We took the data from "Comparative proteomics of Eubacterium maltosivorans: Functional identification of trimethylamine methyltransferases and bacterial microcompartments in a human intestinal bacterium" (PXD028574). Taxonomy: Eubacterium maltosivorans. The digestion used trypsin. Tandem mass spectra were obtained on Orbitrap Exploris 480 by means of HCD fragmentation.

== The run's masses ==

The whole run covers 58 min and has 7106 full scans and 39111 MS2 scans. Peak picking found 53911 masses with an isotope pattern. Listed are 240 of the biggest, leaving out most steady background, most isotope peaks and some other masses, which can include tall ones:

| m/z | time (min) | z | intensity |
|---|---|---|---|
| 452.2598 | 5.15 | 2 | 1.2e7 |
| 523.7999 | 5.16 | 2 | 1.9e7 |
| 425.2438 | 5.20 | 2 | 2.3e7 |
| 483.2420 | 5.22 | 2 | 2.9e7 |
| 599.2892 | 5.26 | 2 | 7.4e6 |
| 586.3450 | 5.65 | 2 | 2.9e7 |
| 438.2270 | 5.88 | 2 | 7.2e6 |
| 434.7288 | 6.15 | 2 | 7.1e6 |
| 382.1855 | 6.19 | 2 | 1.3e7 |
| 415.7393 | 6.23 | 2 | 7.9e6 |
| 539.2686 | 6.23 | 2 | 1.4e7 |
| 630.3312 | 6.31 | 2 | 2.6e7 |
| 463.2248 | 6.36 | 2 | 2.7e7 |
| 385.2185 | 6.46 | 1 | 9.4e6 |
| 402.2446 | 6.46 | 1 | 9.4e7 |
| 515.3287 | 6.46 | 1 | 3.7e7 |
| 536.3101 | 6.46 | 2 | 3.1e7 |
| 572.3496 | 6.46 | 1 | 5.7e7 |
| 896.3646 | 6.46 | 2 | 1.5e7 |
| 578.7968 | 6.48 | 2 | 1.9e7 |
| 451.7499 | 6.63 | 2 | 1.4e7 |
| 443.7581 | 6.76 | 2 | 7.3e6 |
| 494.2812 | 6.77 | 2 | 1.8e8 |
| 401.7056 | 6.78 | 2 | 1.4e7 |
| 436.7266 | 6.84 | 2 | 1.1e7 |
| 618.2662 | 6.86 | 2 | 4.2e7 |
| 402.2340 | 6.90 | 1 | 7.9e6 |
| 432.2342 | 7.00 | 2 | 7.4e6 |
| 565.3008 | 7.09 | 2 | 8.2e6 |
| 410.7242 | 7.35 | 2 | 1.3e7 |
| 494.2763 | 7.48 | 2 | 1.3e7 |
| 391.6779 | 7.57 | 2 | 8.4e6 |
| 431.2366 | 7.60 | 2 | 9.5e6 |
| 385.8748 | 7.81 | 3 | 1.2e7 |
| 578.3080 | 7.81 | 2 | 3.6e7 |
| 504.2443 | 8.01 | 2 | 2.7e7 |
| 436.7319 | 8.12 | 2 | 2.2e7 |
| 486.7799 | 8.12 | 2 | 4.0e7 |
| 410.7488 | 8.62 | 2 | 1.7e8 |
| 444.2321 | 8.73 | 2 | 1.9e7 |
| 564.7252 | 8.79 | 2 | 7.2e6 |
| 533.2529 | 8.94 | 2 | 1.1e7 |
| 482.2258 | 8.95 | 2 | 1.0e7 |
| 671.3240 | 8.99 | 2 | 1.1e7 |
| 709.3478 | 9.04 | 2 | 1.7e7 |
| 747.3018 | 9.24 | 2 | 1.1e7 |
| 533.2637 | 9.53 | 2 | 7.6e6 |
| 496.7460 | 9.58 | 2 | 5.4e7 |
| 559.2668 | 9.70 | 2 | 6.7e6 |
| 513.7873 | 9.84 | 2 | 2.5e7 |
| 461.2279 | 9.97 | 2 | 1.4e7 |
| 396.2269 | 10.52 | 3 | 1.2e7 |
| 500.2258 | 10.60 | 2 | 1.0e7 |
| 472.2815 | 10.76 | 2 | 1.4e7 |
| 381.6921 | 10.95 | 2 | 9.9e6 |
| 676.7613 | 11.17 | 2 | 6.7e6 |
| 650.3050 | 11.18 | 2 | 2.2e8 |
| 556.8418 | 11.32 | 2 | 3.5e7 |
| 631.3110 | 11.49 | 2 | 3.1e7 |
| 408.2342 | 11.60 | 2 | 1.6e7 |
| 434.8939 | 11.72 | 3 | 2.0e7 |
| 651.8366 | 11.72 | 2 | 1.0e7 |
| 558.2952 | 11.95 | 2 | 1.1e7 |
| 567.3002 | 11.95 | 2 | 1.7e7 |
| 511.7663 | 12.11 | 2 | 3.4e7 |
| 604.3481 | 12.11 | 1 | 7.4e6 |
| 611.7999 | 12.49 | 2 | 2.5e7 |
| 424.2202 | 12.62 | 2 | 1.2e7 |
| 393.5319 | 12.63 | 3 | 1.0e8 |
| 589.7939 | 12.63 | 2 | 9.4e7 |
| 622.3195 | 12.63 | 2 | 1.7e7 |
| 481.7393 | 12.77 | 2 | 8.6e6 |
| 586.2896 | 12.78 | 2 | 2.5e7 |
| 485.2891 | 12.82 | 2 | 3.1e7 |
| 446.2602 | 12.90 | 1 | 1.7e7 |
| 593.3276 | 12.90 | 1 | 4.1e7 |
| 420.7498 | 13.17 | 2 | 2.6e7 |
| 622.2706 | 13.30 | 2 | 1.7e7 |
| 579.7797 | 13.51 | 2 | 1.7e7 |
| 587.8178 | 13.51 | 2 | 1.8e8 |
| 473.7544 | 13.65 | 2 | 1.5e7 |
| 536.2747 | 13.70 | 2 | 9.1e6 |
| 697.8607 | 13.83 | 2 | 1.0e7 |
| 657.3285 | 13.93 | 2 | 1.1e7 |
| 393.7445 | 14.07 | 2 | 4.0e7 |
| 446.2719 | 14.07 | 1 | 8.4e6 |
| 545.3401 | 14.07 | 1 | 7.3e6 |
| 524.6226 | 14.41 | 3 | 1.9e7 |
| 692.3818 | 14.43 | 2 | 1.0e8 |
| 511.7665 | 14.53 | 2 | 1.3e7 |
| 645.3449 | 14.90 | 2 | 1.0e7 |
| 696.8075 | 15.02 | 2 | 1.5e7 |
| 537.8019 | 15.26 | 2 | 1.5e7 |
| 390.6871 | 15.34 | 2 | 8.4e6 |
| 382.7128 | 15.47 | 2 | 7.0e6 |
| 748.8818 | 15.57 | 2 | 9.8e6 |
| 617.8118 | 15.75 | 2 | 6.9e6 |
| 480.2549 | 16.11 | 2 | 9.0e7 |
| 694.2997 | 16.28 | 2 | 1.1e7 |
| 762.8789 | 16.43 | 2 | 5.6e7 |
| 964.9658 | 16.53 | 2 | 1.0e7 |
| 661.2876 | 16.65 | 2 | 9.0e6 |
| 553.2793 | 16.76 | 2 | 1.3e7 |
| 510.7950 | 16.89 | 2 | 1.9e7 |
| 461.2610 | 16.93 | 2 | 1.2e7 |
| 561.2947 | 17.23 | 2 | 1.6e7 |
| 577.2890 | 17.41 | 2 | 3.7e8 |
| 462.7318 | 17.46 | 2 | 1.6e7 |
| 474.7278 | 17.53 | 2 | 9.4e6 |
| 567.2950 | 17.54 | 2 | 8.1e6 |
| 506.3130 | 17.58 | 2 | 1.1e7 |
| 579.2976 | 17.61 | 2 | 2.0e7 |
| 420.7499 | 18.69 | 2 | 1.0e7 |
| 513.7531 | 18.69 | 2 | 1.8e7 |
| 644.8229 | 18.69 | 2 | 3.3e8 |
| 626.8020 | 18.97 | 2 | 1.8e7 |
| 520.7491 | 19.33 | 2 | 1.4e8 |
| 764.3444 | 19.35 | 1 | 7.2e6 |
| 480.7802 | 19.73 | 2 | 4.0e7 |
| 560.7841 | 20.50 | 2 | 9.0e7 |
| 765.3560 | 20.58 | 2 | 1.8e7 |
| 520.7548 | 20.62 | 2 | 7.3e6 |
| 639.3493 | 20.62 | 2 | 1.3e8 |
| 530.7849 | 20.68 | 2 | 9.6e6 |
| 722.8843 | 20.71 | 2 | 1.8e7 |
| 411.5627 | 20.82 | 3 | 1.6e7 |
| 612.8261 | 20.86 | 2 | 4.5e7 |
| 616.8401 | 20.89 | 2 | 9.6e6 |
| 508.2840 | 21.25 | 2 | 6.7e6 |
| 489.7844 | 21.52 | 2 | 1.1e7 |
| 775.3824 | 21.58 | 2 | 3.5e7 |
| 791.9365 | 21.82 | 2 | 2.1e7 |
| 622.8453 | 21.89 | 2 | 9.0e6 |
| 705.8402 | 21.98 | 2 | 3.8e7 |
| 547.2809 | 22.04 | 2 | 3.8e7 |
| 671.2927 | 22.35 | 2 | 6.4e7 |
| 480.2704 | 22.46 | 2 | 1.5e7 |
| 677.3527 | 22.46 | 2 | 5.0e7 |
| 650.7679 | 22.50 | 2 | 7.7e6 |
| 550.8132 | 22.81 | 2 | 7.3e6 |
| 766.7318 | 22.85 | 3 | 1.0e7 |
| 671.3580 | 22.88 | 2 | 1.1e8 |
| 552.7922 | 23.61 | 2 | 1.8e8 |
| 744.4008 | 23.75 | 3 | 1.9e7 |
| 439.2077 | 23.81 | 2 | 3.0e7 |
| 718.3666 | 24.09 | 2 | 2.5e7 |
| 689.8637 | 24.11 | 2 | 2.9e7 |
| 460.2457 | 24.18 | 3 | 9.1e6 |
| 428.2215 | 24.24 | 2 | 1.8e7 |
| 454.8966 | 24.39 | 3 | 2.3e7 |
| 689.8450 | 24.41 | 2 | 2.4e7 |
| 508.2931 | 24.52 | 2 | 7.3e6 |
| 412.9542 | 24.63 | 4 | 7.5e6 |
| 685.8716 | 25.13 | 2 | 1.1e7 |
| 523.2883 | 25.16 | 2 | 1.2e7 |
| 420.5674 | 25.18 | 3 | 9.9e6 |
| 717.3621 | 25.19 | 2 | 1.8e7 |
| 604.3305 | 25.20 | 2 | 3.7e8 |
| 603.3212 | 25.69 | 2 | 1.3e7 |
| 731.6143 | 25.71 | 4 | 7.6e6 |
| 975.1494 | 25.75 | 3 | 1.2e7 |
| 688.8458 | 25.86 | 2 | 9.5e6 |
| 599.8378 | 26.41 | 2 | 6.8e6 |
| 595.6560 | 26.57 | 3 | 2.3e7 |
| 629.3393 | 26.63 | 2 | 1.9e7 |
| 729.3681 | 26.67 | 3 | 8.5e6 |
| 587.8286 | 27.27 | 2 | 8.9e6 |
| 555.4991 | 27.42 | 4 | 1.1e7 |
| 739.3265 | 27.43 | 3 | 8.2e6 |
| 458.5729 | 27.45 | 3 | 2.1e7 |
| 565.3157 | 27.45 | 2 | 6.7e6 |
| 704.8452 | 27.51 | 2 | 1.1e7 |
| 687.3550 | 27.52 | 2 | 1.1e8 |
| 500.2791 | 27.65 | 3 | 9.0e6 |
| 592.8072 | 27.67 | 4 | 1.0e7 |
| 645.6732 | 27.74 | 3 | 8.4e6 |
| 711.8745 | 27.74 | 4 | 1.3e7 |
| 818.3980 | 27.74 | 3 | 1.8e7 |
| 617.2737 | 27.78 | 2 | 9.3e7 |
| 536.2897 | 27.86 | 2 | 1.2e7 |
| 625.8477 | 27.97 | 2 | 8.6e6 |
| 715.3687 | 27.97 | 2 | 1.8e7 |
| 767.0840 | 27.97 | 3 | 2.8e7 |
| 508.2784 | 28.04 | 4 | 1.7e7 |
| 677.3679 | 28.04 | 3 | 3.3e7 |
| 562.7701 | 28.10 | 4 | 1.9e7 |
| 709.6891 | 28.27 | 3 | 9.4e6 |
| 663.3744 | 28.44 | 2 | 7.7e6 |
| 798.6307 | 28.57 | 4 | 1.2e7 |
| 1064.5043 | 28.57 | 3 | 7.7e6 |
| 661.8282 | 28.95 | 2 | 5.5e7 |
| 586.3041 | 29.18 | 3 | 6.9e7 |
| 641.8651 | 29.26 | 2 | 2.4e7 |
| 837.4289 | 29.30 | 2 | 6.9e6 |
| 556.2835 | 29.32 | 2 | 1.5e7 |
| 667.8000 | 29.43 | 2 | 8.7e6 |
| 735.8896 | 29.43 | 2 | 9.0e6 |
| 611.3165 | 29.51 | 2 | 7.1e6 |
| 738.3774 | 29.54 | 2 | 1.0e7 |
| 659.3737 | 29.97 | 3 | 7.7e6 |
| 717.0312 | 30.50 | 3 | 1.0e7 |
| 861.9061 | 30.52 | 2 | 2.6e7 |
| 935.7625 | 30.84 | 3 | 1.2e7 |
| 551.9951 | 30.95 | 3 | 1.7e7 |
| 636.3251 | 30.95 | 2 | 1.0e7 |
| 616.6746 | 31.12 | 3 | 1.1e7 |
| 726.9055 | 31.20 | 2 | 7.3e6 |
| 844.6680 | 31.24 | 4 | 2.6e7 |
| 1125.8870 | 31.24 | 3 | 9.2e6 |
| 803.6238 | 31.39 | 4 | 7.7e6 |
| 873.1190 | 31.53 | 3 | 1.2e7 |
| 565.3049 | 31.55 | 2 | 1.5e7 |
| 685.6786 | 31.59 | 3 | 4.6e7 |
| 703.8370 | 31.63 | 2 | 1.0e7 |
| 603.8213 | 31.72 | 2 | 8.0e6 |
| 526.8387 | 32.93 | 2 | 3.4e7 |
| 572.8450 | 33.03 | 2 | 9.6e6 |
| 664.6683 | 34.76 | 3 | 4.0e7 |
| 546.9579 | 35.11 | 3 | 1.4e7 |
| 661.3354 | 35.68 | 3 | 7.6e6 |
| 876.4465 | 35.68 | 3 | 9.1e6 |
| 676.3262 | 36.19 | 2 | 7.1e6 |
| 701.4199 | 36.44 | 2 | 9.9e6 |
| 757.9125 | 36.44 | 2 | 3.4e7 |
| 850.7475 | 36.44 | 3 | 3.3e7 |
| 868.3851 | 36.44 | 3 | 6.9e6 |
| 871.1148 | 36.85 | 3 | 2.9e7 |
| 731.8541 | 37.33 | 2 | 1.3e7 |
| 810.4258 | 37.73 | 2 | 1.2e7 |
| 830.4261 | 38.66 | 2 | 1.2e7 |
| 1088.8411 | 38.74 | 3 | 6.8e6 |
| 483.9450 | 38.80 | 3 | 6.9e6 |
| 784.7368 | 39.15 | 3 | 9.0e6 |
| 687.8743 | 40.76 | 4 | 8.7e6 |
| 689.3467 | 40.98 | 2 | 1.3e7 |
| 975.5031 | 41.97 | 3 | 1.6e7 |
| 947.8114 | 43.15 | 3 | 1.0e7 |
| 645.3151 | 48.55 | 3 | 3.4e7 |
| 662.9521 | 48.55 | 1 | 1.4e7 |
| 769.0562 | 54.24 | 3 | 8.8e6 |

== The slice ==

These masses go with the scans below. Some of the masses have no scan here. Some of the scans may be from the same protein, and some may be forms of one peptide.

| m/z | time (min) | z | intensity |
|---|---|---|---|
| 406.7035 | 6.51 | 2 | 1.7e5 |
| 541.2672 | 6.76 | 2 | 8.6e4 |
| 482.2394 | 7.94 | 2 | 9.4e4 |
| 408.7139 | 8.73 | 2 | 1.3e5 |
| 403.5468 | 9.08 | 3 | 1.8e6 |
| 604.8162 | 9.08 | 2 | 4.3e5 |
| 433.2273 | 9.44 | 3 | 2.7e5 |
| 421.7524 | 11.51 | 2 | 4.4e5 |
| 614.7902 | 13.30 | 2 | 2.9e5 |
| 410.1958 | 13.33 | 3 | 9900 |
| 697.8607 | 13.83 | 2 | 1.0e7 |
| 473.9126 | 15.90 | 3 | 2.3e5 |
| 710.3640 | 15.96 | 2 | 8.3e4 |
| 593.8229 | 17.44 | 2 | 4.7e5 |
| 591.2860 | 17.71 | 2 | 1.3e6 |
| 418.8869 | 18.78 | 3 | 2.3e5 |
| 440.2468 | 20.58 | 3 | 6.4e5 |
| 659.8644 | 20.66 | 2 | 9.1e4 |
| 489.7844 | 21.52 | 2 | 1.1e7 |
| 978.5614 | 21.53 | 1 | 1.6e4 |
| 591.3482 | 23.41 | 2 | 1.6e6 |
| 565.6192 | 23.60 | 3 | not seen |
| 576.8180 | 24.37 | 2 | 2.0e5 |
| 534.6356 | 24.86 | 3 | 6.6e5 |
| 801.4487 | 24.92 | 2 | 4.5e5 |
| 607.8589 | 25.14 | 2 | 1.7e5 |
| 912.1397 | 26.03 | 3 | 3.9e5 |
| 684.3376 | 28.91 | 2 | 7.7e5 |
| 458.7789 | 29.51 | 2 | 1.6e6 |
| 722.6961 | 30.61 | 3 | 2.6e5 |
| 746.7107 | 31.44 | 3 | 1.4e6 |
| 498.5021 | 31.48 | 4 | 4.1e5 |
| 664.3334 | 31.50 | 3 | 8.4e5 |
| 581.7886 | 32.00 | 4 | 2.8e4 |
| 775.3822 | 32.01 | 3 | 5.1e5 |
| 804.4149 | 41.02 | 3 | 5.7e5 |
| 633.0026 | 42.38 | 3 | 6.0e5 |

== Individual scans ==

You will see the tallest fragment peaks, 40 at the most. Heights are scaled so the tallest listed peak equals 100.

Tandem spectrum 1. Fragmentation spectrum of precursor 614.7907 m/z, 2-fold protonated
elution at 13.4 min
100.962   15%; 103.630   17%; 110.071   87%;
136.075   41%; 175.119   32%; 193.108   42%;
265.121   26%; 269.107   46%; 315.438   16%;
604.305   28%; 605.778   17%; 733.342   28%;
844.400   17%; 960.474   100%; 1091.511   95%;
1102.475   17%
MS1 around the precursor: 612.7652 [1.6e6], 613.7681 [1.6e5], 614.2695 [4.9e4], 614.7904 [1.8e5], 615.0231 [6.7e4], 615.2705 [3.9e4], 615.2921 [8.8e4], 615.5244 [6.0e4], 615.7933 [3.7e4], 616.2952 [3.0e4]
Proposed peptide: HMNIENISDR 99%
Source protein: Thiamine pyrophosphate-dependent dehydrogenase E1 component subunit alpha (CPZ25_008600, A0A4V1GLY3)
Ions assigned:
100.962   15% "?"; 103.630   17% "?"; 110.071   87% "immonium H";
136.075   41% "?"; 175.119   32% "y1"; 193.108   42% "?";
265.121   26% "?"; 269.107   46% "b2"; 315.438   16% "?";
604.305   28% "y5"; 605.778   17% "p-H2O^2"; 733.342   28% "y6";
844.400   17% "?"; 960.474   100% "y8"; 1091.511   95% "y9";
1102.475   17% "?"

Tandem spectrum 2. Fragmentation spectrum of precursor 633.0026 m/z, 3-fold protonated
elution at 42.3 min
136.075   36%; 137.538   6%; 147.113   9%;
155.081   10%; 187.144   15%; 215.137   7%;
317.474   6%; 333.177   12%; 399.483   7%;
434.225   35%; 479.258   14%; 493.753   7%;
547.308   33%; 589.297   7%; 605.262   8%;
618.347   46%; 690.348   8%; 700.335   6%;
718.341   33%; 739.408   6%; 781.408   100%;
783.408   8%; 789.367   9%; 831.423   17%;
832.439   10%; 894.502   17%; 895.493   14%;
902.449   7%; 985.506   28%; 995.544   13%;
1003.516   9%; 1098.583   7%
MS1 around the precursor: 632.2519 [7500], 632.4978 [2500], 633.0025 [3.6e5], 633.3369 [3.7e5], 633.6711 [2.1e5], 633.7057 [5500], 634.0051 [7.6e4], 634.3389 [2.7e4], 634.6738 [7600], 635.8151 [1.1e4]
Proposed peptide: LPDTAYGLATIYAITGEK 99%
Source protein: CO-methylating acetyl-CoA synthase (cdhC, A0A4P9CC37)
Ions assigned:
136.075   36% "immonium Y"; 137.538   6% "?"; 147.113   9% "y1";
155.081   10% "?"; 187.144   15% "internal-TI-CO"; 215.137   7% "internal-TI";
317.474   6% "?"; 333.177   12% "y3"; 399.483   7% "?";
434.225   35% "y4"; 479.258   14% "?"; 493.753   7% "?";
547.308   33% "y5"; 589.297   7% "?"; 605.262   8% "?";
618.347   46% "y6"; 690.348   8% "a7"; 700.335   6% "b7-H2O";
718.341   33% "b7"; 739.408   6% "?"; 781.408   100% "y7";
783.408   8% "?"; 789.367   9% "?"; 831.423   17% "b8";
832.439   10% "?"; 894.502   17% "y8"; 895.493   14% "?";
902.449   7% "?"; 985.506   28% "b10-H2O"; 995.544   13% "y9";
1003.516   9% "b10"; 1098.583   7% "b11-H2O"

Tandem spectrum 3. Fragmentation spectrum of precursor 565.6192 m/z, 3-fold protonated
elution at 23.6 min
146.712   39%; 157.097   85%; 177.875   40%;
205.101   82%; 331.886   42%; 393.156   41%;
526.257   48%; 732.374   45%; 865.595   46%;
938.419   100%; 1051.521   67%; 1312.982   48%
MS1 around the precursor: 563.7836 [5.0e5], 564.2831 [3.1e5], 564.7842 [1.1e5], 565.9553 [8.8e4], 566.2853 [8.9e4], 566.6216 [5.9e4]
Proposed peptide: TMQGLILGSDGEKMSK 60%; or anything else 40%
Source protein: Leucine--tRNA ligase (leuS, A0A4P9C6Z3), if the peptide is right
Ions assigned:
146.712   39% "?"; 157.097   85% "?"; 177.875   40% "?";
205.101   82% "a2"; 331.886   42% "?"; 393.156   41% "?";
526.257   48% "y10^2"; 732.374   45% "?"; 865.595   46% "?";
938.419   100% "y9"; 1051.521   67% "y10"; 1312.982   48% "?"

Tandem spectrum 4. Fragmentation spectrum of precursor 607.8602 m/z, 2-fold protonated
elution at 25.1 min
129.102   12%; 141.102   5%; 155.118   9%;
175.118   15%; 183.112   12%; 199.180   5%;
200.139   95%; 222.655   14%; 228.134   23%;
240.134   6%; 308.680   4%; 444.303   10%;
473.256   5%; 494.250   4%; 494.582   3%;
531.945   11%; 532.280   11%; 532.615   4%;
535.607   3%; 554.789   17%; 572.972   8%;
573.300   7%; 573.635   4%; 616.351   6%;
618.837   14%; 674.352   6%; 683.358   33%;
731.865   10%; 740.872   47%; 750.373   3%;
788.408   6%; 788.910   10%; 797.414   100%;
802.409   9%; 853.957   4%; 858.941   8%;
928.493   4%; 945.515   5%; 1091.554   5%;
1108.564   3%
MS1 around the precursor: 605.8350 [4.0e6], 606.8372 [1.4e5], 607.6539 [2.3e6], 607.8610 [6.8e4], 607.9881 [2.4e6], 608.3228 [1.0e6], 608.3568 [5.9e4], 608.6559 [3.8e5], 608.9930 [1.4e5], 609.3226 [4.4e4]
Proposed peptide: no peptide assigned

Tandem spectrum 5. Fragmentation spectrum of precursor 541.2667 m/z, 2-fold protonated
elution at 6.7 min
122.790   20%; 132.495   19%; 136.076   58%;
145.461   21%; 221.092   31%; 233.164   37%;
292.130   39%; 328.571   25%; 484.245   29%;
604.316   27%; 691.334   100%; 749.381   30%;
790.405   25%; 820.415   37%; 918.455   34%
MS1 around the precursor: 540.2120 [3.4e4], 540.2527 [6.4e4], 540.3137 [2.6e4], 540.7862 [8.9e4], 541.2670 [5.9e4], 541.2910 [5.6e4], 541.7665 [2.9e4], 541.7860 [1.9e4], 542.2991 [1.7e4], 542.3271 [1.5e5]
Proposed peptide: YGAVSEQTAR 99%
Source protein: Putative competence-damage inducible protein (cinA, A0A4P9C4J1)
Ions assigned:
122.790   20% "?"; 132.495   19% "?"; 136.076   58% "immonium Y";
145.461   21% "?"; 221.092   31% "b2"; 233.164   37% "?";
292.130   39% "b3"; 328.571   25% "?"; 484.245   29% "?";
604.316   27% "y5"; 691.334   100% "y6"; 749.381   30% "?";
790.405   25% "y7"; 820.415   37% "?"; 918.455   34% "y9"

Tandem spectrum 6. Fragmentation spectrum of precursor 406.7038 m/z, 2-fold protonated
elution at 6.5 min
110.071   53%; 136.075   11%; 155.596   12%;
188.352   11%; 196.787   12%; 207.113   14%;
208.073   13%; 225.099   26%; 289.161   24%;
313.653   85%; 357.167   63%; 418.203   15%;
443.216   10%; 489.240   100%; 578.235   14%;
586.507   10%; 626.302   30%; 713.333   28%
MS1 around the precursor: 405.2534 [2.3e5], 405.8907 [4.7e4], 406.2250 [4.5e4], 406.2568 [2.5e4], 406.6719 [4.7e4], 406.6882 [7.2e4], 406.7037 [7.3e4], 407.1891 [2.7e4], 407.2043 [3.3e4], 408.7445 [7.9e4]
Proposed peptide: VSHAENR 99%
Source protein: Phage major capsid protein (CPZ25_007030, A0A4P9C6I5)
Ions assigned:
110.071   53% "immonium H"; 136.075   11% "?"; 155.596   12% "?";
188.352   11% "?"; 196.787   12% "?"; 207.113   14% "?";
208.073   13% "?"; 225.099   26% "internal-SH"; 289.161   24% "y2";
313.653   85% "y5^2"; 357.167   63% "y6^2"; 418.203   15% "y3";
443.216   10% "?"; 489.240   100% "y4"; 578.235   14% "?";
586.507   10% "?"; 626.302   30% "y5"; 713.333   28% "y6"

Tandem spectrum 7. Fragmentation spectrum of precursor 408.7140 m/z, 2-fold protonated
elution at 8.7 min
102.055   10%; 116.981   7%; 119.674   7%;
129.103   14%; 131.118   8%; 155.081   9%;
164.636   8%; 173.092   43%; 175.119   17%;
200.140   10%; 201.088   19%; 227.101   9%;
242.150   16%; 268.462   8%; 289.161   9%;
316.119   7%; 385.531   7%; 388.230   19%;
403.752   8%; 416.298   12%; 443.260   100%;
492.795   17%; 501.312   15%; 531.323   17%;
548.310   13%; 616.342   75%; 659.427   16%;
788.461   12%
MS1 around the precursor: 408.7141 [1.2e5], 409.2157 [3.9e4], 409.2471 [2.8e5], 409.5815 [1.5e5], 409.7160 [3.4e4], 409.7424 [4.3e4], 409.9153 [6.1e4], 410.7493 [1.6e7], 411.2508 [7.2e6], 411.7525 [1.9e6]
Proposed peptide: AEDVNIR 65%; or anything else 35%
Source protein: ACT domain-containing protein (CPZ25_017685, A0A4P9CBN9), if the peptide is right
Ions assigned:
102.055   10% "immonium E"; 116.981   7% "?"; 119.674   7% "?";
129.103   14% "?"; 131.118   8% "?"; 155.081   9% "?";
164.636   8% "?"; 173.092   43% "a2"; 175.119   17% "y1";
200.140   10% "?"; 201.088   19% "b2"; 227.101   9% "?";
242.150   16% "?"; 268.462   8% "?"; 289.161   9% "?";
316.119   7% "b3"; 385.531   7% "?"; 388.230   19% "?";
403.752   8% "?"; 416.298   12% "?"; 443.260   100% "?";
492.795   17% "?"; 501.312   15% "y4"; 531.323   17% "?";
548.310   13% "?"; 616.342   75% "y5"; 659.427   16% "?";
788.461   12% "?"

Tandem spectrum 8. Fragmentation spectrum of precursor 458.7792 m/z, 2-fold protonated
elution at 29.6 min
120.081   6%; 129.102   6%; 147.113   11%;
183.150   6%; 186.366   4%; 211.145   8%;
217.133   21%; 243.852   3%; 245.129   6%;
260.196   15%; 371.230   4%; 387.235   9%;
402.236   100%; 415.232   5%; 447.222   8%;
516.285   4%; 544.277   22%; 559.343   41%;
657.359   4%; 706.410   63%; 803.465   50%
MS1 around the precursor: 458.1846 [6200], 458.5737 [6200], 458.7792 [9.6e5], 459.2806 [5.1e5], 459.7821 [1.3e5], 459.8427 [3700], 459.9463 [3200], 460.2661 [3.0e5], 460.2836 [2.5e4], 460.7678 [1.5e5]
Proposed peptide: IPFGLEIK 99%
Source protein: CO-methylating acetyl-CoA synthase (cdhC, A0A4P9CC37)
Ions assigned:
120.081   6% "immonium F"; 129.102   6% "y1-H2O"; 147.113   11% "y1";
183.150   6% "a2"; 186.366   4% "?"; 211.145   8% "b2";
217.133   21% "internal-PF-CO"; 243.852   3% "?"; 245.129   6% "internal-PF";
260.196   15% "y2"; 371.230   4% "y3-H2O"; 387.235   9% "a4";
402.236   100% "y7^2"; 415.232   5% "b4"; 447.222   8% "internal-FGLE";
516.285   4% "?"; 544.277   22% "internal-PFGLE"; 559.343   41% "y5";
657.359   4% "b6"; 706.410   63% "y6"; 803.465   50% "y7"

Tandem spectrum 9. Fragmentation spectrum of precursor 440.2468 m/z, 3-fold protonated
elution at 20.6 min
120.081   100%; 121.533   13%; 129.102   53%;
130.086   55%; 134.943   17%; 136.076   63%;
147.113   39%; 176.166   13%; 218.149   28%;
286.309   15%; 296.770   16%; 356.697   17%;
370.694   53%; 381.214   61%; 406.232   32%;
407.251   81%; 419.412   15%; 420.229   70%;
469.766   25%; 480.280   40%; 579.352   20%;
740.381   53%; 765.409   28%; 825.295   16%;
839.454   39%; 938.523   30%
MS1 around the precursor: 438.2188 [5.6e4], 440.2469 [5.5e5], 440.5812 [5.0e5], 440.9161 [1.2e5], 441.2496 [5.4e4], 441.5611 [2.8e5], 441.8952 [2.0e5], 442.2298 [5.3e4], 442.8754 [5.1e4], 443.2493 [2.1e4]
Proposed peptide: LRHFGEVVYAK 99%
Source protein: CO-methylating acetyl-CoA synthase (cdhC, A0A4P9CC37)
Ions assigned:
120.081   100% "immonium F"; 121.533   13% "?"; 129.102   53% "y1-H2O";
130.086   55% "y1-NH3"; 134.943   17% "?"; 136.076   63% "immonium Y";
147.113   39% "y1"; 176.166   13% "?"; 218.149   28% "y2";
286.309   15% "?"; 296.770   16% "?"; 356.697   17% "?";
370.694   53% "b6^2"; 381.214   61% "y3"; 406.232   32% "?";
407.251   81% "b3"; 419.412   15% "?"; 420.229   70% "b7^2";
469.766   25% "b8^2"; 480.280   40% "y4"; 579.352   20% "y5";
740.381   53% "b6"; 765.409   28% "y7"; 825.295   16% "?";
839.454   39% "b7"; 938.523   30% "b8"

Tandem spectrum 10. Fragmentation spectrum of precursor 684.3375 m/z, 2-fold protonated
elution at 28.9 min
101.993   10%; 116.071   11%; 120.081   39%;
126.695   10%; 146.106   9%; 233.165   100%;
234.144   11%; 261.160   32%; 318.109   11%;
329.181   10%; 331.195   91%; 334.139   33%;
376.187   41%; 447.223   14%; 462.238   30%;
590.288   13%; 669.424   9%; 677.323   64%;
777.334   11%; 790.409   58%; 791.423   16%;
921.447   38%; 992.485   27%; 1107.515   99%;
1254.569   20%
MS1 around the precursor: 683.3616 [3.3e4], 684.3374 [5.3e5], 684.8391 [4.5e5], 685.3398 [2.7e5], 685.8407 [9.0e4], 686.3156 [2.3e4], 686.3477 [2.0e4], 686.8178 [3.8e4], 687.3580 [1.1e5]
Proposed peptide: IFDAMLSQMPSK 99%
Source protein: Phage major capsid protein (CPZ25_007030, A0A4P9C6I5)
Ions assigned:
101.993   10% "?"; 116.071   11% "?"; 120.081   39% "immonium F";
126.695   10% "?"; 146.106   9% "?"; 233.165   100% "a2";
234.144   11% "y2"; 261.160   32% "b2"; 318.109   11% "internal-DAM";
329.181   10% "internal-LSQ"; 331.195   91% "y3"; 334.139   33% "internal-FDA";
376.187   41% "b3"; 447.223   14% "b4"; 462.238   30% "y4";
590.288   13% "y5"; 669.424   9% "?"; 677.323   64% "y6";
777.334   11% "?"; 790.409   58% "y7"; 791.423   16% "?";
921.447   38% "y8"; 992.485   27% "y9"; 1107.515   99% "y10";
1254.569   20% "y11"

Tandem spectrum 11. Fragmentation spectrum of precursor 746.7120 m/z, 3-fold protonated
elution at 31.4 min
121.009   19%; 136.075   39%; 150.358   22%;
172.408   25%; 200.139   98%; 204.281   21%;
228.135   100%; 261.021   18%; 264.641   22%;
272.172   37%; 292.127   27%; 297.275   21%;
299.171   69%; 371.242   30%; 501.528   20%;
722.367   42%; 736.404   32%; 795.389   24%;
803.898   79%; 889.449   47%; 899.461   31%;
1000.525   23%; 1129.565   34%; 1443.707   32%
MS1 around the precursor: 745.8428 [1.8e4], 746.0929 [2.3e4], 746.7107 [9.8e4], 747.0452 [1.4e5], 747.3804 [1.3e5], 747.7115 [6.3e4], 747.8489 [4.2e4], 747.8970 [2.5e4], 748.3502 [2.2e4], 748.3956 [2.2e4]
Proposed peptide: NLAYGIYGGSLETYHEVVPR 99%
Source protein: Phage major capsid protein (CPZ25_007030, A0A4P9C6I5)
Ions assigned:
121.009   19% "?"; 136.075   39% "immonium Y"; 150.358   22% "?";
172.408   25% "?"; 200.139   98% "a2"; 204.281   21% "?";
228.135   100% "b2"; 261.021   18% "?"; 264.641   22% "?";
272.172   37% "y2"; 292.127   27% "internal-AYG"; 297.275   21% "?";
299.171   69% "b3"; 371.242   30% "y3"; 501.528   20% "?";
722.367   42% "y13^2"; 736.404   32% "y6"; 795.389   24% "?";
803.898   79% "y14^2"; 889.449   47% "?"; 899.461   31% "y7";
1000.525   23% "y8"; 1129.565   34% "y9"; 1443.707   32% "y13"

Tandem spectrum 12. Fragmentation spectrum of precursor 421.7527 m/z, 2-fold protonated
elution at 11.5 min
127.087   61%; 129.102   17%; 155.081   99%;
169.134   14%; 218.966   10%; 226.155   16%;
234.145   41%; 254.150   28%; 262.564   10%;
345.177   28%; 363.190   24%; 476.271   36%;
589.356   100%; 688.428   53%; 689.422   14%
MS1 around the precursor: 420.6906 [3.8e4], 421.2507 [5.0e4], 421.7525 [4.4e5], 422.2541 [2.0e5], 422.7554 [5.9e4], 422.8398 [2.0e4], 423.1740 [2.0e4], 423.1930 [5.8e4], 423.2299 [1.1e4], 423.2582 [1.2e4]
Proposed peptide: GPVLIESK 99%
Source protein: Thiamine pyrophosphate-dependent dehydrogenase E1 component subunit alpha (CPZ25_008600, A0A4V1GLY3)
Ions assigned:
127.087   61% "a2"; 129.102   17% "y1-H2O"; 155.081   99% "b2";
169.134   14% "?"; 218.966   10% "?"; 226.155   16% "a3";
234.145   41% "y2"; 254.150   28% "b3"; 262.564   10% "?";
345.177   28% "y3-H2O"; 363.190   24% "y3"; 476.271   36% "y4";
589.356   100% "y5"; 688.428   53% "y6"; 689.422   14% "?"

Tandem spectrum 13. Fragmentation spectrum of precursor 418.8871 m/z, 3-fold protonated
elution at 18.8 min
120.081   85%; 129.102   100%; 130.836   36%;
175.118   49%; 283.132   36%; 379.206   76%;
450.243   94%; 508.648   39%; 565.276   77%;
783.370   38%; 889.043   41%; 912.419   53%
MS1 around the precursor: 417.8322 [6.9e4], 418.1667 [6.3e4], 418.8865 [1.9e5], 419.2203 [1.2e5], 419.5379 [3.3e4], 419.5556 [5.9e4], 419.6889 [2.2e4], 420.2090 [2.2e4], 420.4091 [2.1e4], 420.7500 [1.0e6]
Proposed peptide: LTKEAFDAGFR 99%
Source protein: CO-methylating acetyl-CoA synthase (cdhC, A0A4P9CC37)
Ions assigned:
120.081   85% "immonium F"; 129.102   100% "?"; 130.836   36% "?";
175.118   49% "y1"; 283.132   36% "?"; 379.206   76% "y3";
450.243   94% "y4"; 508.648   39% "?"; 565.276   77% "y5";
783.370   38% "y7"; 889.043   41% "?"; 912.419   53% "y8"

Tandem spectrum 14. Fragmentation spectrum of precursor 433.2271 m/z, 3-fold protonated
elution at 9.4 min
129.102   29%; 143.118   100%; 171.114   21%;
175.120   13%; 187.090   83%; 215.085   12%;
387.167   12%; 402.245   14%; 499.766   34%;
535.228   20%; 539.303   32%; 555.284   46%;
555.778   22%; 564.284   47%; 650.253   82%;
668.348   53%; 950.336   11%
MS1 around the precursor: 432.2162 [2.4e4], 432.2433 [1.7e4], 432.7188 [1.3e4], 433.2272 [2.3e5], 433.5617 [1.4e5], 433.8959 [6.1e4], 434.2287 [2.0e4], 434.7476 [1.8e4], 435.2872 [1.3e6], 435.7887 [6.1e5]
Proposed peptide: GIEMAKEHINR 99%
Source protein: CO-methylating acetyl-CoA synthase (cdhC, A0A4P9CC37)
Ions assigned:
129.102   29% "?"; 143.118   100% "a2"; 171.114   21% "b2";
175.120   13% "y1"; 187.090   83% "?"; 215.085   12% "?";
387.167   12% "?"; 402.245   14% "y3"; 499.766   34% "y8^2";
535.228   20% "?"; 539.303   32% "y4"; 555.284   46% "y9-H2O^2";
555.778   22% "y9-NH3^2"; 564.284   47% "y9^2"; 650.253   82% "?";
668.348   53% "y5"; 950.336   11% "?"

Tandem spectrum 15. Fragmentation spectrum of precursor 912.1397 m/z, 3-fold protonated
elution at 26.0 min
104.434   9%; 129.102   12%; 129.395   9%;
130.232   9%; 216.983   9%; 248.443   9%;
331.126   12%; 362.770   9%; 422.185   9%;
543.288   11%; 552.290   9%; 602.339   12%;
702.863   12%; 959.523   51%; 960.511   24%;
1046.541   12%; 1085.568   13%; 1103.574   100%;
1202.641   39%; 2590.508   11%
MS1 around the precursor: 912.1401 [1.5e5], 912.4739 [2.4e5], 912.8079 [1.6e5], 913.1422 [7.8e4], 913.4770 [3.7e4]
Proposed peptide: LAENHPQLTVVSDQVGSPTSTVDLAR 60%; or anything else 40%
Source protein: dTDP-4-dehydrorhamnose reductase (rfbD, A0A4P9C9X3), if the peptide is right
Ions assigned:
104.434   9% "?"; 129.102   12% "?"; 129.395   9% "?";
130.232   9% "?"; 216.983   9% "?"; 248.443   9% "?";
331.126   12% "?"; 362.770   9% "?"; 422.185   9% "?";
543.288   11% "b10-H2O^2"; 552.290   9% "b10^2"; 602.339   12% "?";
702.863   12% "b13^2"; 959.523   51% "y9"; 960.511   24% "?";
1046.541   12% "y10"; 1085.568   13% "y21^2"; 1103.574   100% "b10";
1202.641   39% "b11"; 2590.508   11% "?"

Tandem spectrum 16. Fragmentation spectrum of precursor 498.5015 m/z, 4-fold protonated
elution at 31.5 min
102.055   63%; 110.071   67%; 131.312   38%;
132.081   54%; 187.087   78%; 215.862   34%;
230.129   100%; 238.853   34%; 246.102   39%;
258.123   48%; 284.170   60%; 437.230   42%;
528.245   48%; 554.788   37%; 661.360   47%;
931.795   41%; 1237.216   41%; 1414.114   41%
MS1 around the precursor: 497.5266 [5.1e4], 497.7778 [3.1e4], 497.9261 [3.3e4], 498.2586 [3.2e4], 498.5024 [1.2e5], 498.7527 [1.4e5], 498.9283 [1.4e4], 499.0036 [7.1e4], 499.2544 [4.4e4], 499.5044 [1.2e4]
Proposed peptide: AWELVHTVELGDIEDHK 60%; or anything else 40%
Source protein: CO-methylating acetyl-CoA synthase (cdhC, A0A4P9CC37), if the peptide is right
Ions assigned:
102.055   63% "immonium E"; 110.071   67% "immonium H"; 131.312   38% "?";
132.081   54% "?"; 187.087   78% "?"; 215.862   34% "?";
230.129   100% "a2"; 238.853   34% "?"; 246.102   39% "?";
258.123   48% "b2"; 284.170   60% "y2"; 437.230   42% "?";
528.245   48% "y4"; 554.788   37% "?"; 661.360   47% "?";
931.795   41% "?"; 1237.216   41% "?"; 1414.114   41% "?"

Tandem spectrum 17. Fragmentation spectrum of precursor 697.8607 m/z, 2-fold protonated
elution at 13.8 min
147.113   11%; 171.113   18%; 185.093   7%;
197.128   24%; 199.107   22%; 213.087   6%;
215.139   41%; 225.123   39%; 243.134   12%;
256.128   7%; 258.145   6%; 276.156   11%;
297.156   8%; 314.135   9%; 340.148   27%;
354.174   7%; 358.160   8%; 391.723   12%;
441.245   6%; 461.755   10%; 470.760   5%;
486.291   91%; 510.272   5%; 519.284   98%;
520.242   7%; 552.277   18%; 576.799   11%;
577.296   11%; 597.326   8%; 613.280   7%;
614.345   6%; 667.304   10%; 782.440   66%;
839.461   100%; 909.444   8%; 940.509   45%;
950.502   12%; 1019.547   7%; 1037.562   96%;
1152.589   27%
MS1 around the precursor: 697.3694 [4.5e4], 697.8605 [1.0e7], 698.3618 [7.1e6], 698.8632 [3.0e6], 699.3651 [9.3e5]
Proposed peptide: ELDPTGPAQPIEK 99%
Source protein: CO-methylating acetyl-CoA synthase (cdhC, A0A4P9CC37)
Ions assigned:
147.113   11% "y1"; 171.113   18% "internal-PT-CO"; 185.093   7% "internal-DP-CO";
197.128   24% "?"; 199.107   22% "internal-PT"; 213.087   6% "internal-DP";
215.139   41% "a2"; 225.123   39% "b2-H2O"; 243.134   12% "b2";
256.128   7% "internal-PTG"; 258.145   6% "y2-H2O"; 276.156   11% "y2";
297.156   8% "internal-PAQ"; 314.135   9% "internal-DPT"; 340.148   27% "b3-H2O";
354.174   7% "?"; 358.160   8% "b3"; 391.723   12% "y7^2";
441.245   6% "?"; 461.755   10% "y9-H2O^2"; 470.760   5% "y9^2";
486.291   91% "y4"; 510.272   5% "?"; 519.284   98% "y10^2";
520.242   7% "?"; 552.277   18% "internal-PTGPAQ"; 576.799   11% "y11^2";
577.296   11% "y11^2 M+1"; 597.326   8% "y5-NH3"; 613.280   7% "b6";
614.345   6% "y5"; 667.304   10% "?"; 782.440   66% "y7";
839.461   100% "y8"; 909.444   8% "?"; 940.509   45% "y9";
950.502   12% "?"; 1019.547   7% "y10-H2O"; 1037.562   96% "y10";
1152.589   27% "y11"

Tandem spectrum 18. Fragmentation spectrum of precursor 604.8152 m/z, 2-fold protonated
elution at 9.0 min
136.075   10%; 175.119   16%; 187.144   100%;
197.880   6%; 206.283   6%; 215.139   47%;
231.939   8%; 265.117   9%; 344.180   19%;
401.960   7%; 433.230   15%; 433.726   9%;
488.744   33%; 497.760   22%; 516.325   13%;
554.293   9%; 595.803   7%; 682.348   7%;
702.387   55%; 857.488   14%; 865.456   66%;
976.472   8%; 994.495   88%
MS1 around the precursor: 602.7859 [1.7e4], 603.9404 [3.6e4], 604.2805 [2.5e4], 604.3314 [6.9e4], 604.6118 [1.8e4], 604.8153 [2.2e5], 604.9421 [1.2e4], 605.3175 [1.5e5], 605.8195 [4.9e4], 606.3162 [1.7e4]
Proposed peptide: TLEYGEVNKR 99%
Source protein: Phage major capsid protein (CPZ25_007030, A0A4P9C6I5)
Ions assigned:
136.075   10% "immonium Y"; 175.119   16% "y1"; 187.144   100% "a2";
197.880   6% "?"; 206.283   6% "?"; 215.139   47% "b2";
231.939   8% "?"; 265.117   9% "?"; 344.180   19% "b3";
401.960   7% "?"; 433.230   15% "y7^2"; 433.726   9% "?";
488.744   33% "y8-H2O^2"; 497.760   22% "?"; 516.325   13% "y4";
554.293   9% "y9^2"; 595.803   7% "?"; 682.348   7% "?";
702.387   55% "y6"; 857.488   14% "?"; 865.456   66% "y7";
976.472   8% "?"; 994.495   88% "y8"

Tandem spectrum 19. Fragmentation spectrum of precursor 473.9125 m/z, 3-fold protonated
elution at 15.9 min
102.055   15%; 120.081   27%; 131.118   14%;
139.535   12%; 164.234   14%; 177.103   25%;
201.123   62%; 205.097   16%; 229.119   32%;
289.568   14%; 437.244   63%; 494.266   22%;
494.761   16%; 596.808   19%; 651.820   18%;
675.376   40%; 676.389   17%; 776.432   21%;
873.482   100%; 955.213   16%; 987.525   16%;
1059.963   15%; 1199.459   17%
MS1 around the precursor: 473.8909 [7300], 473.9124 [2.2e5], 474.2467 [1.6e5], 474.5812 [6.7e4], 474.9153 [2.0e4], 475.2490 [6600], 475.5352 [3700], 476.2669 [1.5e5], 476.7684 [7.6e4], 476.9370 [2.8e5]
Proposed peptide: VEGFNPTGSIKDR 90%
Source protein: cysteine synthase (cysM, A0A4V1GML3)
Ions assigned:
102.055   15% "immonium E"; 120.081   27% "immonium F"; 131.118   14% "?";
139.535   12% "?"; 164.234   14% "?"; 177.103   25% "internal-GF-CO";
201.123   62% "a2"; 205.097   16% "internal-GF"; 229.119   32% "b2";
289.568   14% "?"; 437.244   63% "y8^2"; 494.266   22% "y9^2";
494.761   16% "?"; 596.808   19% "?"; 651.820   18% "?";
675.376   40% "y6"; 676.389   17% "?"; 776.432   21% "y7";
873.482   100% "y8"; 955.213   16% "?"; 987.525   16% "y9";
1059.963   15% "?"; 1199.459   17% "?"

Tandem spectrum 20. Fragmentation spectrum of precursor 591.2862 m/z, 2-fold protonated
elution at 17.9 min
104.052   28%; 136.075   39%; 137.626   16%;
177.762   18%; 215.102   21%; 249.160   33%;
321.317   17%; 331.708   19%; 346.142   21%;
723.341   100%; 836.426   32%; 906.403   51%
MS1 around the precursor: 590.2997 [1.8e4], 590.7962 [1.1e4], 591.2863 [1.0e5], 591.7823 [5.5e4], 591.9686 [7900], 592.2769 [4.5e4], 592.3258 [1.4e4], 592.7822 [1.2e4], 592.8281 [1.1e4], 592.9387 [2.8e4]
Proposed peptide: VDMITMQSTR 90%
Source protein: Phage major capsid protein (CPZ25_007030, A0A4P9C6I5)
Ions assigned:
104.052   28% "immonium M"; 136.075   39% "?"; 137.626   16% "?";
177.762   18% "?"; 215.102   21% "b2"; 249.160   33% "?";
321.317   17% "?"; 331.708   19% "?"; 346.142   21% "b3";
723.341   100% "y6"; 836.426   32% "y7"; 906.403   51% "b8"

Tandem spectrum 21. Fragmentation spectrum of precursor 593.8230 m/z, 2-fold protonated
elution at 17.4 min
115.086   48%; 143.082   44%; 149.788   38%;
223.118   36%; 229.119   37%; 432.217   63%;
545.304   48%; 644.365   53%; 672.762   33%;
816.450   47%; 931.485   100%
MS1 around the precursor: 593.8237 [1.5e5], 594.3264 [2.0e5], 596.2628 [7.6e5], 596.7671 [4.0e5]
Proposed peptide: AAIDTAVLGNGGK 99%
Source protein: Phage major capsid protein (CPZ25_007030, A0A4P9C6I5)
Ions assigned:
115.086   48% "a2"; 143.082   44% "b2"; 149.788   38% "?";
223.118   36% "?"; 229.119   37% "internal-ID"; 432.217   63% "y5";
545.304   48% "y6"; 644.365   53% "y7"; 672.762   33% "?";
816.450   47% "y9"; 931.485   100% "y10"

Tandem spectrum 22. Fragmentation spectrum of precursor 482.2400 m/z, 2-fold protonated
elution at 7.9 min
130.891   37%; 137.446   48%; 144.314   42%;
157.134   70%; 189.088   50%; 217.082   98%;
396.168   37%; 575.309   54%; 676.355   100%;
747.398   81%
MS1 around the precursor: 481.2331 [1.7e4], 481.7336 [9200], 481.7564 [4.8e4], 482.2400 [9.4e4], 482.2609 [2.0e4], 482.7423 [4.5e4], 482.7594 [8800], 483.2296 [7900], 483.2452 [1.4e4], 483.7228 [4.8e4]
Proposed peptide: TDATSLEAR 90%
Source protein: CO-methylating acetyl-CoA synthase (cdhC, A0A4P9CC37)
Ions assigned:
130.891   37% "?"; 137.446   48% "?"; 144.314   42% "?";
157.134   70% "?"; 189.088   50% "a2"; 217.082   98% "b2";
396.168   37% "?"; 575.309   54% "y5"; 676.355   100% "y6";
747.398   81% "y7"

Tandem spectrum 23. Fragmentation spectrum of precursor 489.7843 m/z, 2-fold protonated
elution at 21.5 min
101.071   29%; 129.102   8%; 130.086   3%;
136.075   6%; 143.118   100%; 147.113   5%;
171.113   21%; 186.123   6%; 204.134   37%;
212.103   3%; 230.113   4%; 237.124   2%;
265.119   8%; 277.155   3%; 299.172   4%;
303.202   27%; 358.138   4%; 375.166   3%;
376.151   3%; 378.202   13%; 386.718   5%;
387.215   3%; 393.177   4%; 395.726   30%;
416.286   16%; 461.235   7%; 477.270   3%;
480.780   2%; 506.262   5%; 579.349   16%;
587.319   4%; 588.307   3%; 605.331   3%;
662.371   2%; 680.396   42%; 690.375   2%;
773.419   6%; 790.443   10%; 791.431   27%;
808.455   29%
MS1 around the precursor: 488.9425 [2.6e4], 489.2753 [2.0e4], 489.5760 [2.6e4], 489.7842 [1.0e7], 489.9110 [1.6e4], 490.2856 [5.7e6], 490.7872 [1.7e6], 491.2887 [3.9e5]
Proposed peptide: GLQTYLVGK 99%
Source protein: CO-methylating acetyl-CoA synthase (cdhC, A0A4P9CC37)
Ions assigned:
101.071   29% "immonium Q"; 129.102   8% "y1-H2O"; 130.086   3% "y1-NH3";
136.075   6% "immonium Y"; 143.118   100% "a2"; 147.113   5% "y1";
171.113   21% "b2"; 186.123   6% "y2-H2O"; 204.134   37% "y2";
212.103   3% "internal-QT-H2O"; 230.113   4% "internal-QT"; 237.124   2% "internal-TY-CO";
265.119   8% "internal-TY"; 277.155   3% "internal-YL"; 299.172   4% "b3";
303.202   27% "y3"; 358.138   4% "?"; 375.166   3% "internal-QTY-H2O";
376.151   3% "?"; 378.202   13% "internal-TYL"; 386.718   5% "?";
387.215   3% "?"; 393.177   4% "internal-QTY"; 395.726   30% "y7-H2O^2";
416.286   16% "y4"; 461.235   7% "?"; 477.270   3% "internal-TYLV";
480.780   2% "p-H2O^2"; 506.262   5% "internal-LQTY"; 579.349   16% "y5";
587.319   4% "?"; 588.307   3% "?"; 605.331   3% "?";
662.371   2% "?"; 680.396   42% "y6"; 690.375   2% "?";
773.419   6% "?"; 790.443   10% "y7-H2O"; 791.431   27% "y7-NH3";
808.455   29% "y7"

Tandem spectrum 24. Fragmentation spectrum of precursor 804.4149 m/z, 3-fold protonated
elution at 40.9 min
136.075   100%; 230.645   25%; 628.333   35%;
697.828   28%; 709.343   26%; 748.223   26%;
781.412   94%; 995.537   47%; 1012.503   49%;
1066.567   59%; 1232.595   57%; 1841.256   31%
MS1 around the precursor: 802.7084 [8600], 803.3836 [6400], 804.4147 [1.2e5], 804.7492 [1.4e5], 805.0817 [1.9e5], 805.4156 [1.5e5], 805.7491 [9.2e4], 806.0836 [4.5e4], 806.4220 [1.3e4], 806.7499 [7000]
Relative to scan 2, this peptide measures about 514.24 Da heavier. Shared peaks include scan 2's y7 and y9. Moved by the same mass: scan 2's b7 to 1232.60 (b12 here).
Proposed peptide: DAEAKLPDTAYGLATIYAITGEK 90%
Source protein: CO-methylating acetyl-CoA synthase (cdhC, A0A4P9CC37)
Ions assigned:
136.075   100% "immonium Y"; 230.645   25% "?"; 628.333   35% "b6";
697.828   28% "?"; 709.343   26% "?"; 748.223   26% "?";
781.412   94% "y7"; 995.537   47% "y9"; 1012.503   49% "b10";
1066.567   59% "y10"; 1232.595   57% "b12"; 1841.256   31% "?"

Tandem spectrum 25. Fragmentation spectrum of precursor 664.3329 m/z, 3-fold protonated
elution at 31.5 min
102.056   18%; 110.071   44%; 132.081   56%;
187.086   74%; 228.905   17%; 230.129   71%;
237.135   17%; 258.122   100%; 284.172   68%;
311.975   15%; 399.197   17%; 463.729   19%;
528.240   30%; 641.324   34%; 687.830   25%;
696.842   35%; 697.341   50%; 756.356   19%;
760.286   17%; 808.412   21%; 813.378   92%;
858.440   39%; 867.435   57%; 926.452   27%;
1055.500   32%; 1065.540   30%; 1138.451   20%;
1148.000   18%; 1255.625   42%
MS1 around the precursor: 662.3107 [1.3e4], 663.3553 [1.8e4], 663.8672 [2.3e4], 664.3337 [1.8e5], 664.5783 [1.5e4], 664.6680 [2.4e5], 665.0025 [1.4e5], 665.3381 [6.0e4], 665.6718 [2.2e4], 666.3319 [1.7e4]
Proposed peptide: AWELVHTVELGDIEDHK 99%
Source protein: CO-methylating acetyl-CoA synthase (cdhC, A0A4P9CC37)
Ions assigned:
102.056   18% "immonium E"; 110.071   44% "immonium H"; 132.081   56% "?";
187.086   74% "?"; 228.905   17% "?"; 230.129   71% "a2";
237.135   17% "internal-VH"; 258.122   100% "b2"; 284.172   68% "y2";
311.975   15% "?"; 399.197   17% "y3"; 463.729   19% "y8^2";
528.240   30% "y4"; 641.324   34% "y5"; 687.830   25% "y12-H2O^2";
696.842   35% "y12^2"; 697.341   50% "y12^2 M+1"; 756.356   19% "y6";
760.286   17% "?"; 808.412   21% "?"; 813.378   92% "y7";
858.440   39% "y15-H2O^2"; 867.435   57% "y15^2"; 926.452   27% "y8";
1055.500   32% "y9"; 1065.540   30% "b9"; 1138.451   20% "?";
1148.000   18% "?"; 1255.625   42% "y11"

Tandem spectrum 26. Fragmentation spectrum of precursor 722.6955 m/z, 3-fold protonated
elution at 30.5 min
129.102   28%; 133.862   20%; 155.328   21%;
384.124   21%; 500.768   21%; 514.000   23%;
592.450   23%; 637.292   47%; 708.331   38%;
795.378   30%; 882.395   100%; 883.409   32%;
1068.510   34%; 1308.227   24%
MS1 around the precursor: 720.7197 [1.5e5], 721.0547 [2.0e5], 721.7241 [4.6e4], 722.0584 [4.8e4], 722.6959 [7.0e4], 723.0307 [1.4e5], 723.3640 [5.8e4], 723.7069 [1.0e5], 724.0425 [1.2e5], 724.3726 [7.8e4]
Proposed peptide: IKVTEIDCPVSVSSAFEGER 90%
Source protein: CO-methylating acetyl-CoA synthase (cdhC, A0A4P9CC37)
Ions assigned:
129.102   28% "?"; 133.862   20% "?"; 155.328   21% "?";
384.124   21% "?"; 500.768   21% "?"; 514.000   23% "?";
592.450   23% "?"; 637.292   47% "y5"; 708.331   38% "y6";
795.378   30% "y7"; 882.395   100% "y8"; 883.409   32% "?";
1068.510   34% "y10"; 1308.227   24% "?"

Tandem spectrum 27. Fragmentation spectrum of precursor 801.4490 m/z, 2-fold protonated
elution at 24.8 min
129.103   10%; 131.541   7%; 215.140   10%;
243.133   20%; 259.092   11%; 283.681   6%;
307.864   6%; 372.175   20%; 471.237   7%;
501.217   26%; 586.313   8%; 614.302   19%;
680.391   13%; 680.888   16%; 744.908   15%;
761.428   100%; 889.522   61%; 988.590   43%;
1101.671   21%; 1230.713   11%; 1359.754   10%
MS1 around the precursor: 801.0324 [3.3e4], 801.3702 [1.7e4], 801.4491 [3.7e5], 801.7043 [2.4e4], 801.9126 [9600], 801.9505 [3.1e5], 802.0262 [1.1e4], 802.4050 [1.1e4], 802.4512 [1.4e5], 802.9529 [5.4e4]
Proposed peptide: LEEELVKPIYNVR 99%
Source protein: CO-methylating acetyl-CoA synthase (cdhC, A0A4P9CC37)
Ions assigned:
129.103   10% "?"; 131.541   7% "?"; 215.140   10% "a2";
243.133   20% "b2"; 259.092   11% "internal-EE"; 283.681   6% "?";
307.864   6% "?"; 372.175   20% "b3"; 471.237   7% "?";
501.217   26% "b4"; 586.313   8% "?"; 614.302   19% "b5";
680.391   13% "?"; 680.888   16% "?"; 744.908   15% "y12^2";
761.428   100% "y6"; 889.522   61% "y7"; 988.590   43% "y8";
1101.671   21% "y9"; 1230.713   11% "y10"; 1359.754   10% "y11"

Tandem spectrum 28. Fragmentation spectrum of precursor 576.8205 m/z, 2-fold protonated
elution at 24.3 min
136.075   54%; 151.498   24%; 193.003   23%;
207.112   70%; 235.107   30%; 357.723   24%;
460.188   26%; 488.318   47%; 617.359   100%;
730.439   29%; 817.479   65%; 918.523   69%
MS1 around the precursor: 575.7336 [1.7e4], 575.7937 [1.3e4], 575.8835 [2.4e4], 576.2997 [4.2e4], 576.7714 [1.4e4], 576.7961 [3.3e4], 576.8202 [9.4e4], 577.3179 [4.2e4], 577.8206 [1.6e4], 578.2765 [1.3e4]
Proposed peptide: AYTSLEIISR 90%
Source protein: Leucine--tRNA ligase (leuS, A0A4P9C6Z3)
Ions assigned:
136.075   54% "immonium Y"; 151.498   24% "?"; 193.003   23% "?";
207.112   70% "a2"; 235.107   30% "b2"; 357.723   24% "?";
460.188   26% "?"; 488.318   47% "y4"; 617.359   100% "y5";
730.439   29% "y6"; 817.479   65% "y7"; 918.523   69% "y8"

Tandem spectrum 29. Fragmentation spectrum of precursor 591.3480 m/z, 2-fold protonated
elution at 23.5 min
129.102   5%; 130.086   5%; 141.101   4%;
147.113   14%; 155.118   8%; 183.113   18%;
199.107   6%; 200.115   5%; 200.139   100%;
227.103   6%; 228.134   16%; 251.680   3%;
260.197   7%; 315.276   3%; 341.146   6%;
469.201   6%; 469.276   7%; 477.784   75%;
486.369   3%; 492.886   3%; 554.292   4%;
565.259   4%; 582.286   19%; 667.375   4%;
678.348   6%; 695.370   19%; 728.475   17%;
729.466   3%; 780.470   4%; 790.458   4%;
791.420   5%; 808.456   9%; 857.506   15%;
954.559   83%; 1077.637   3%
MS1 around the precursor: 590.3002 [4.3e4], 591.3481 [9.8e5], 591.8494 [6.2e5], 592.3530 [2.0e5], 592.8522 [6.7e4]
Proposed peptide: NLPENQLLIK 99%
Source protein: Helix-turn-helix domain-containing protein (CPZ25_018555, A0A4P9CC36)
Ions assigned:
129.102   5% "y1-H2O"; 130.086   5% "y1-NH3"; 141.101   4% "?";
147.113   14% "y1"; 155.118   8% "?"; 183.113   18% "?";
199.107   6% "internal-PE-CO"; 200.115   5% "?"; 200.139   100% "a2";
227.103   6% "internal-PE"; 228.134   16% "b2"; 251.680   3% "?";
260.197   7% "y2"; 315.276   3% "?"; 341.146   6% "internal-PEN";
469.201   6% "internal-PENQ"; 469.276   7% "internal-NQLL"; 477.784   75% "y8^2";
486.369   3% "y4"; 492.886   3% "?"; 554.292   4% "?";
565.259   4% "?"; 582.286   19% "internal-PENQL"; 667.375   4% "?";
678.348   6% "?"; 695.370   19% "internal-PENQLL"; 728.475   17% "?";
729.466   3% "?"; 780.470   4% "?"; 790.458   4% "?";
791.420   5% "?"; 808.456   9% "?"; 857.506   15% "y7";
954.559   83% "y8"; 1077.637   3% "?"

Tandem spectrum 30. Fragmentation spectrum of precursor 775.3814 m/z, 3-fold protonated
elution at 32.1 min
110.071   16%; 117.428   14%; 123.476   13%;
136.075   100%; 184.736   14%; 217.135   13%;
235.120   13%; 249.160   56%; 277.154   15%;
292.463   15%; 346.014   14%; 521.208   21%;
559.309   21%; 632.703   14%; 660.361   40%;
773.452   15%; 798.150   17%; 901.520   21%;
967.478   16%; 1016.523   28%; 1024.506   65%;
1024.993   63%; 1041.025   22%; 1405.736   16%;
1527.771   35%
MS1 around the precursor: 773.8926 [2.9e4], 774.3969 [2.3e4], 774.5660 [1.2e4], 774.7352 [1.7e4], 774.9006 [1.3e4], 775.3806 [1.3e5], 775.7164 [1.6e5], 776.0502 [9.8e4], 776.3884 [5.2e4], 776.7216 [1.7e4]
Proposed peptide: YLDGNPHPEWVDGALTDAVVR 90%
Source protein: CO-methylating acetyl-CoA synthase (cdhC, A0A4P9CC37)
Ions assigned:
110.071   16% "immonium H"; 117.428   14% "?"; 123.476   13% "?";
136.075   100% "immonium Y"; 184.736   14% "?"; 217.135   13% "?";
235.120   13% "internal-PH"; 249.160   56% "a2"; 277.154   15% "b2";
292.463   15% "?"; 346.014   14% "?"; 521.208   21% "?";
559.309   21% "y5"; 632.703   14% "?"; 660.361   40% "y6";
773.452   15% "y7"; 798.150   17% "?"; 901.520   21% "y9";
967.478   16% "?"; 1016.523   28% "y10"; 1024.506   65% "y19^2";
1024.993   63% "?"; 1041.025   22% "?"; 1405.736   16% "?";
1527.771   35% "y14"

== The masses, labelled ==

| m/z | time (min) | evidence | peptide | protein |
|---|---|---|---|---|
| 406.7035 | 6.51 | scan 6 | VSHAENR | Phage major capsid protein (A0A4P9C6I5) |
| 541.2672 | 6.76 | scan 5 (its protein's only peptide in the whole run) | YGAVSEQTAR | cinA (rests on one peptide) |
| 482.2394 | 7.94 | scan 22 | TDATSLEAR | cdhC |
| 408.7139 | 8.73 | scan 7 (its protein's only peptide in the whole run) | AEDVNIR (uncertain) | ACT domain-containing protein (A0A4P9CBN9), if the peptide is right (rests on one peptide) |
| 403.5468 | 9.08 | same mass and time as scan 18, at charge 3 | TLEYGEVNKR | Phage major capsid protein (A0A4P9C6I5) |
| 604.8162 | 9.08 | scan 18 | TLEYGEVNKR | Phage major capsid protein (A0A4P9C6I5) |
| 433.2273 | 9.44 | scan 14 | GIEMAKEHINR | cdhC |
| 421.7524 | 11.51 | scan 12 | GPVLIESK | Thiamine pyrophosphate-dependent dehydrogenase E1 component subunit alpha (A0A4V1GLY3) |
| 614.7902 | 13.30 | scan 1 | HMNIENISDR | Thiamine pyrophosphate-dependent dehydrogenase E1 component subunit alpha (A0A4V1GLY3) |
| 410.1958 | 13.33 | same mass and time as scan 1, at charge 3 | HMNIENISDR | Thiamine pyrophosphate-dependent dehydrogenase E1 component subunit alpha (A0A4V1GLY3) |
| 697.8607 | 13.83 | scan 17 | ELDPTGPAQPIEK | cdhC |
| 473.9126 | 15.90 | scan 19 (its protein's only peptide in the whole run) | VEGFNPTGSIKDR | cysM (rests on one peptide) |
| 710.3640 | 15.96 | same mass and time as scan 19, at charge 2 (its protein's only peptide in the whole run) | VEGFNPTGSIKDR | cysM (rests on one peptide) |
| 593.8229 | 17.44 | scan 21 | AAIDTAVLGNGGK | Phage major capsid protein (A0A4P9C6I5) |
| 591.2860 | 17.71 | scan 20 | VDMITMQSTR | Phage major capsid protein (A0A4P9C6I5) |
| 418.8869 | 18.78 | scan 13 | LTKEAFDAGFR | cdhC |
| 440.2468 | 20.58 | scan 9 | LRHFGEVVYAK | cdhC |
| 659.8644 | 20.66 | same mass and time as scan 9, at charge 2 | LRHFGEVVYAK | cdhC |
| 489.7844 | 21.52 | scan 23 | GLQTYLVGK | cdhC |
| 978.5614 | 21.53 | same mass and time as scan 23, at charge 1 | GLQTYLVGK | cdhC |
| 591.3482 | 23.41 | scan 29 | NLPENQLLIK | Helix-turn-helix domain-containing protein (A0A4P9CC36) |
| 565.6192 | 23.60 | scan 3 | TMQGLILGSDGEKMSK (uncertain) | leuS, if the peptide is right |
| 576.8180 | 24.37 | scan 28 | AYTSLEIISR | leuS |
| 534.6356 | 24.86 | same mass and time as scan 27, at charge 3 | LEEELVKPIYNVR | cdhC |
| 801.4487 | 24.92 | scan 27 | LEEELVKPIYNVR | cdhC |
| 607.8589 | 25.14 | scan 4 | unlabelled | - |
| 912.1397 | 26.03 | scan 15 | LAENHPQLTVVSDQVGSPTSTVDLAR (uncertain) | rfbD, if the peptide is right |
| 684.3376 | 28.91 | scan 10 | IFDAMLSQMPSK | Phage major capsid protein (A0A4P9C6I5) |
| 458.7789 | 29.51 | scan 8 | IPFGLEIK | cdhC |
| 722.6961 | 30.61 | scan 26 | IKVTEIDCPVSVSSAFEGER | cdhC |
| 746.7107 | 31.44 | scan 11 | NLAYGIYGGSLETYHEVVPR | Phage major capsid protein (A0A4P9C6I5) |
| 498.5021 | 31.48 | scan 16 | AWELVHTVELGDIEDHK (uncertain) | cdhC, if the peptide is right |
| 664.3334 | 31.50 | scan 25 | AWELVHTVELGDIEDHK | cdhC |
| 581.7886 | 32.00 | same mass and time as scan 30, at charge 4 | YLDGNPHPEWVDGALTDAVVR | cdhC |
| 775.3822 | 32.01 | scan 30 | YLDGNPHPEWVDGALTDAVVR | cdhC |
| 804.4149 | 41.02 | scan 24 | DAEAKLPDTAYGLATIYAITGEK | cdhC |
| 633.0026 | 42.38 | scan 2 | LPDTAYGLATIYAITGEK | cdhC |

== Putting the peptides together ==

- Scans 1 and 12: 2 peptides of Thiamine pyrophosphate-dependent dehydrogenase E1 component subunit alpha (CPZ25_008600, A0A4V1GLY3). These scans cover residues 186-195 and 230-237 of its 320 residues.
- Scans 2, 8, 9, 13, 14, 17, 22, 23, 24, 25, 26, 27 and 30: 13 peptides of CO-methylating acetyl-CoA synthase (cdhC, A0A4P9CC37). These scans cover residues 37-59, 69-79, 105-125, 163-171, 282-290, 294-313, 330-346, 367-374, 415-436, 462-474 and 527-539 of its 715 residues. Scan 16 may belong here too.
- Scans 6, 10, 11, 18, 20 and 21: 6 peptides of Phage major capsid protein (CPZ25_007030, A0A4P9C6I5). These scans cover residues 11-23, 46-55, 57-66, 182-193, 210-216 and 265-284 of its 313 residues.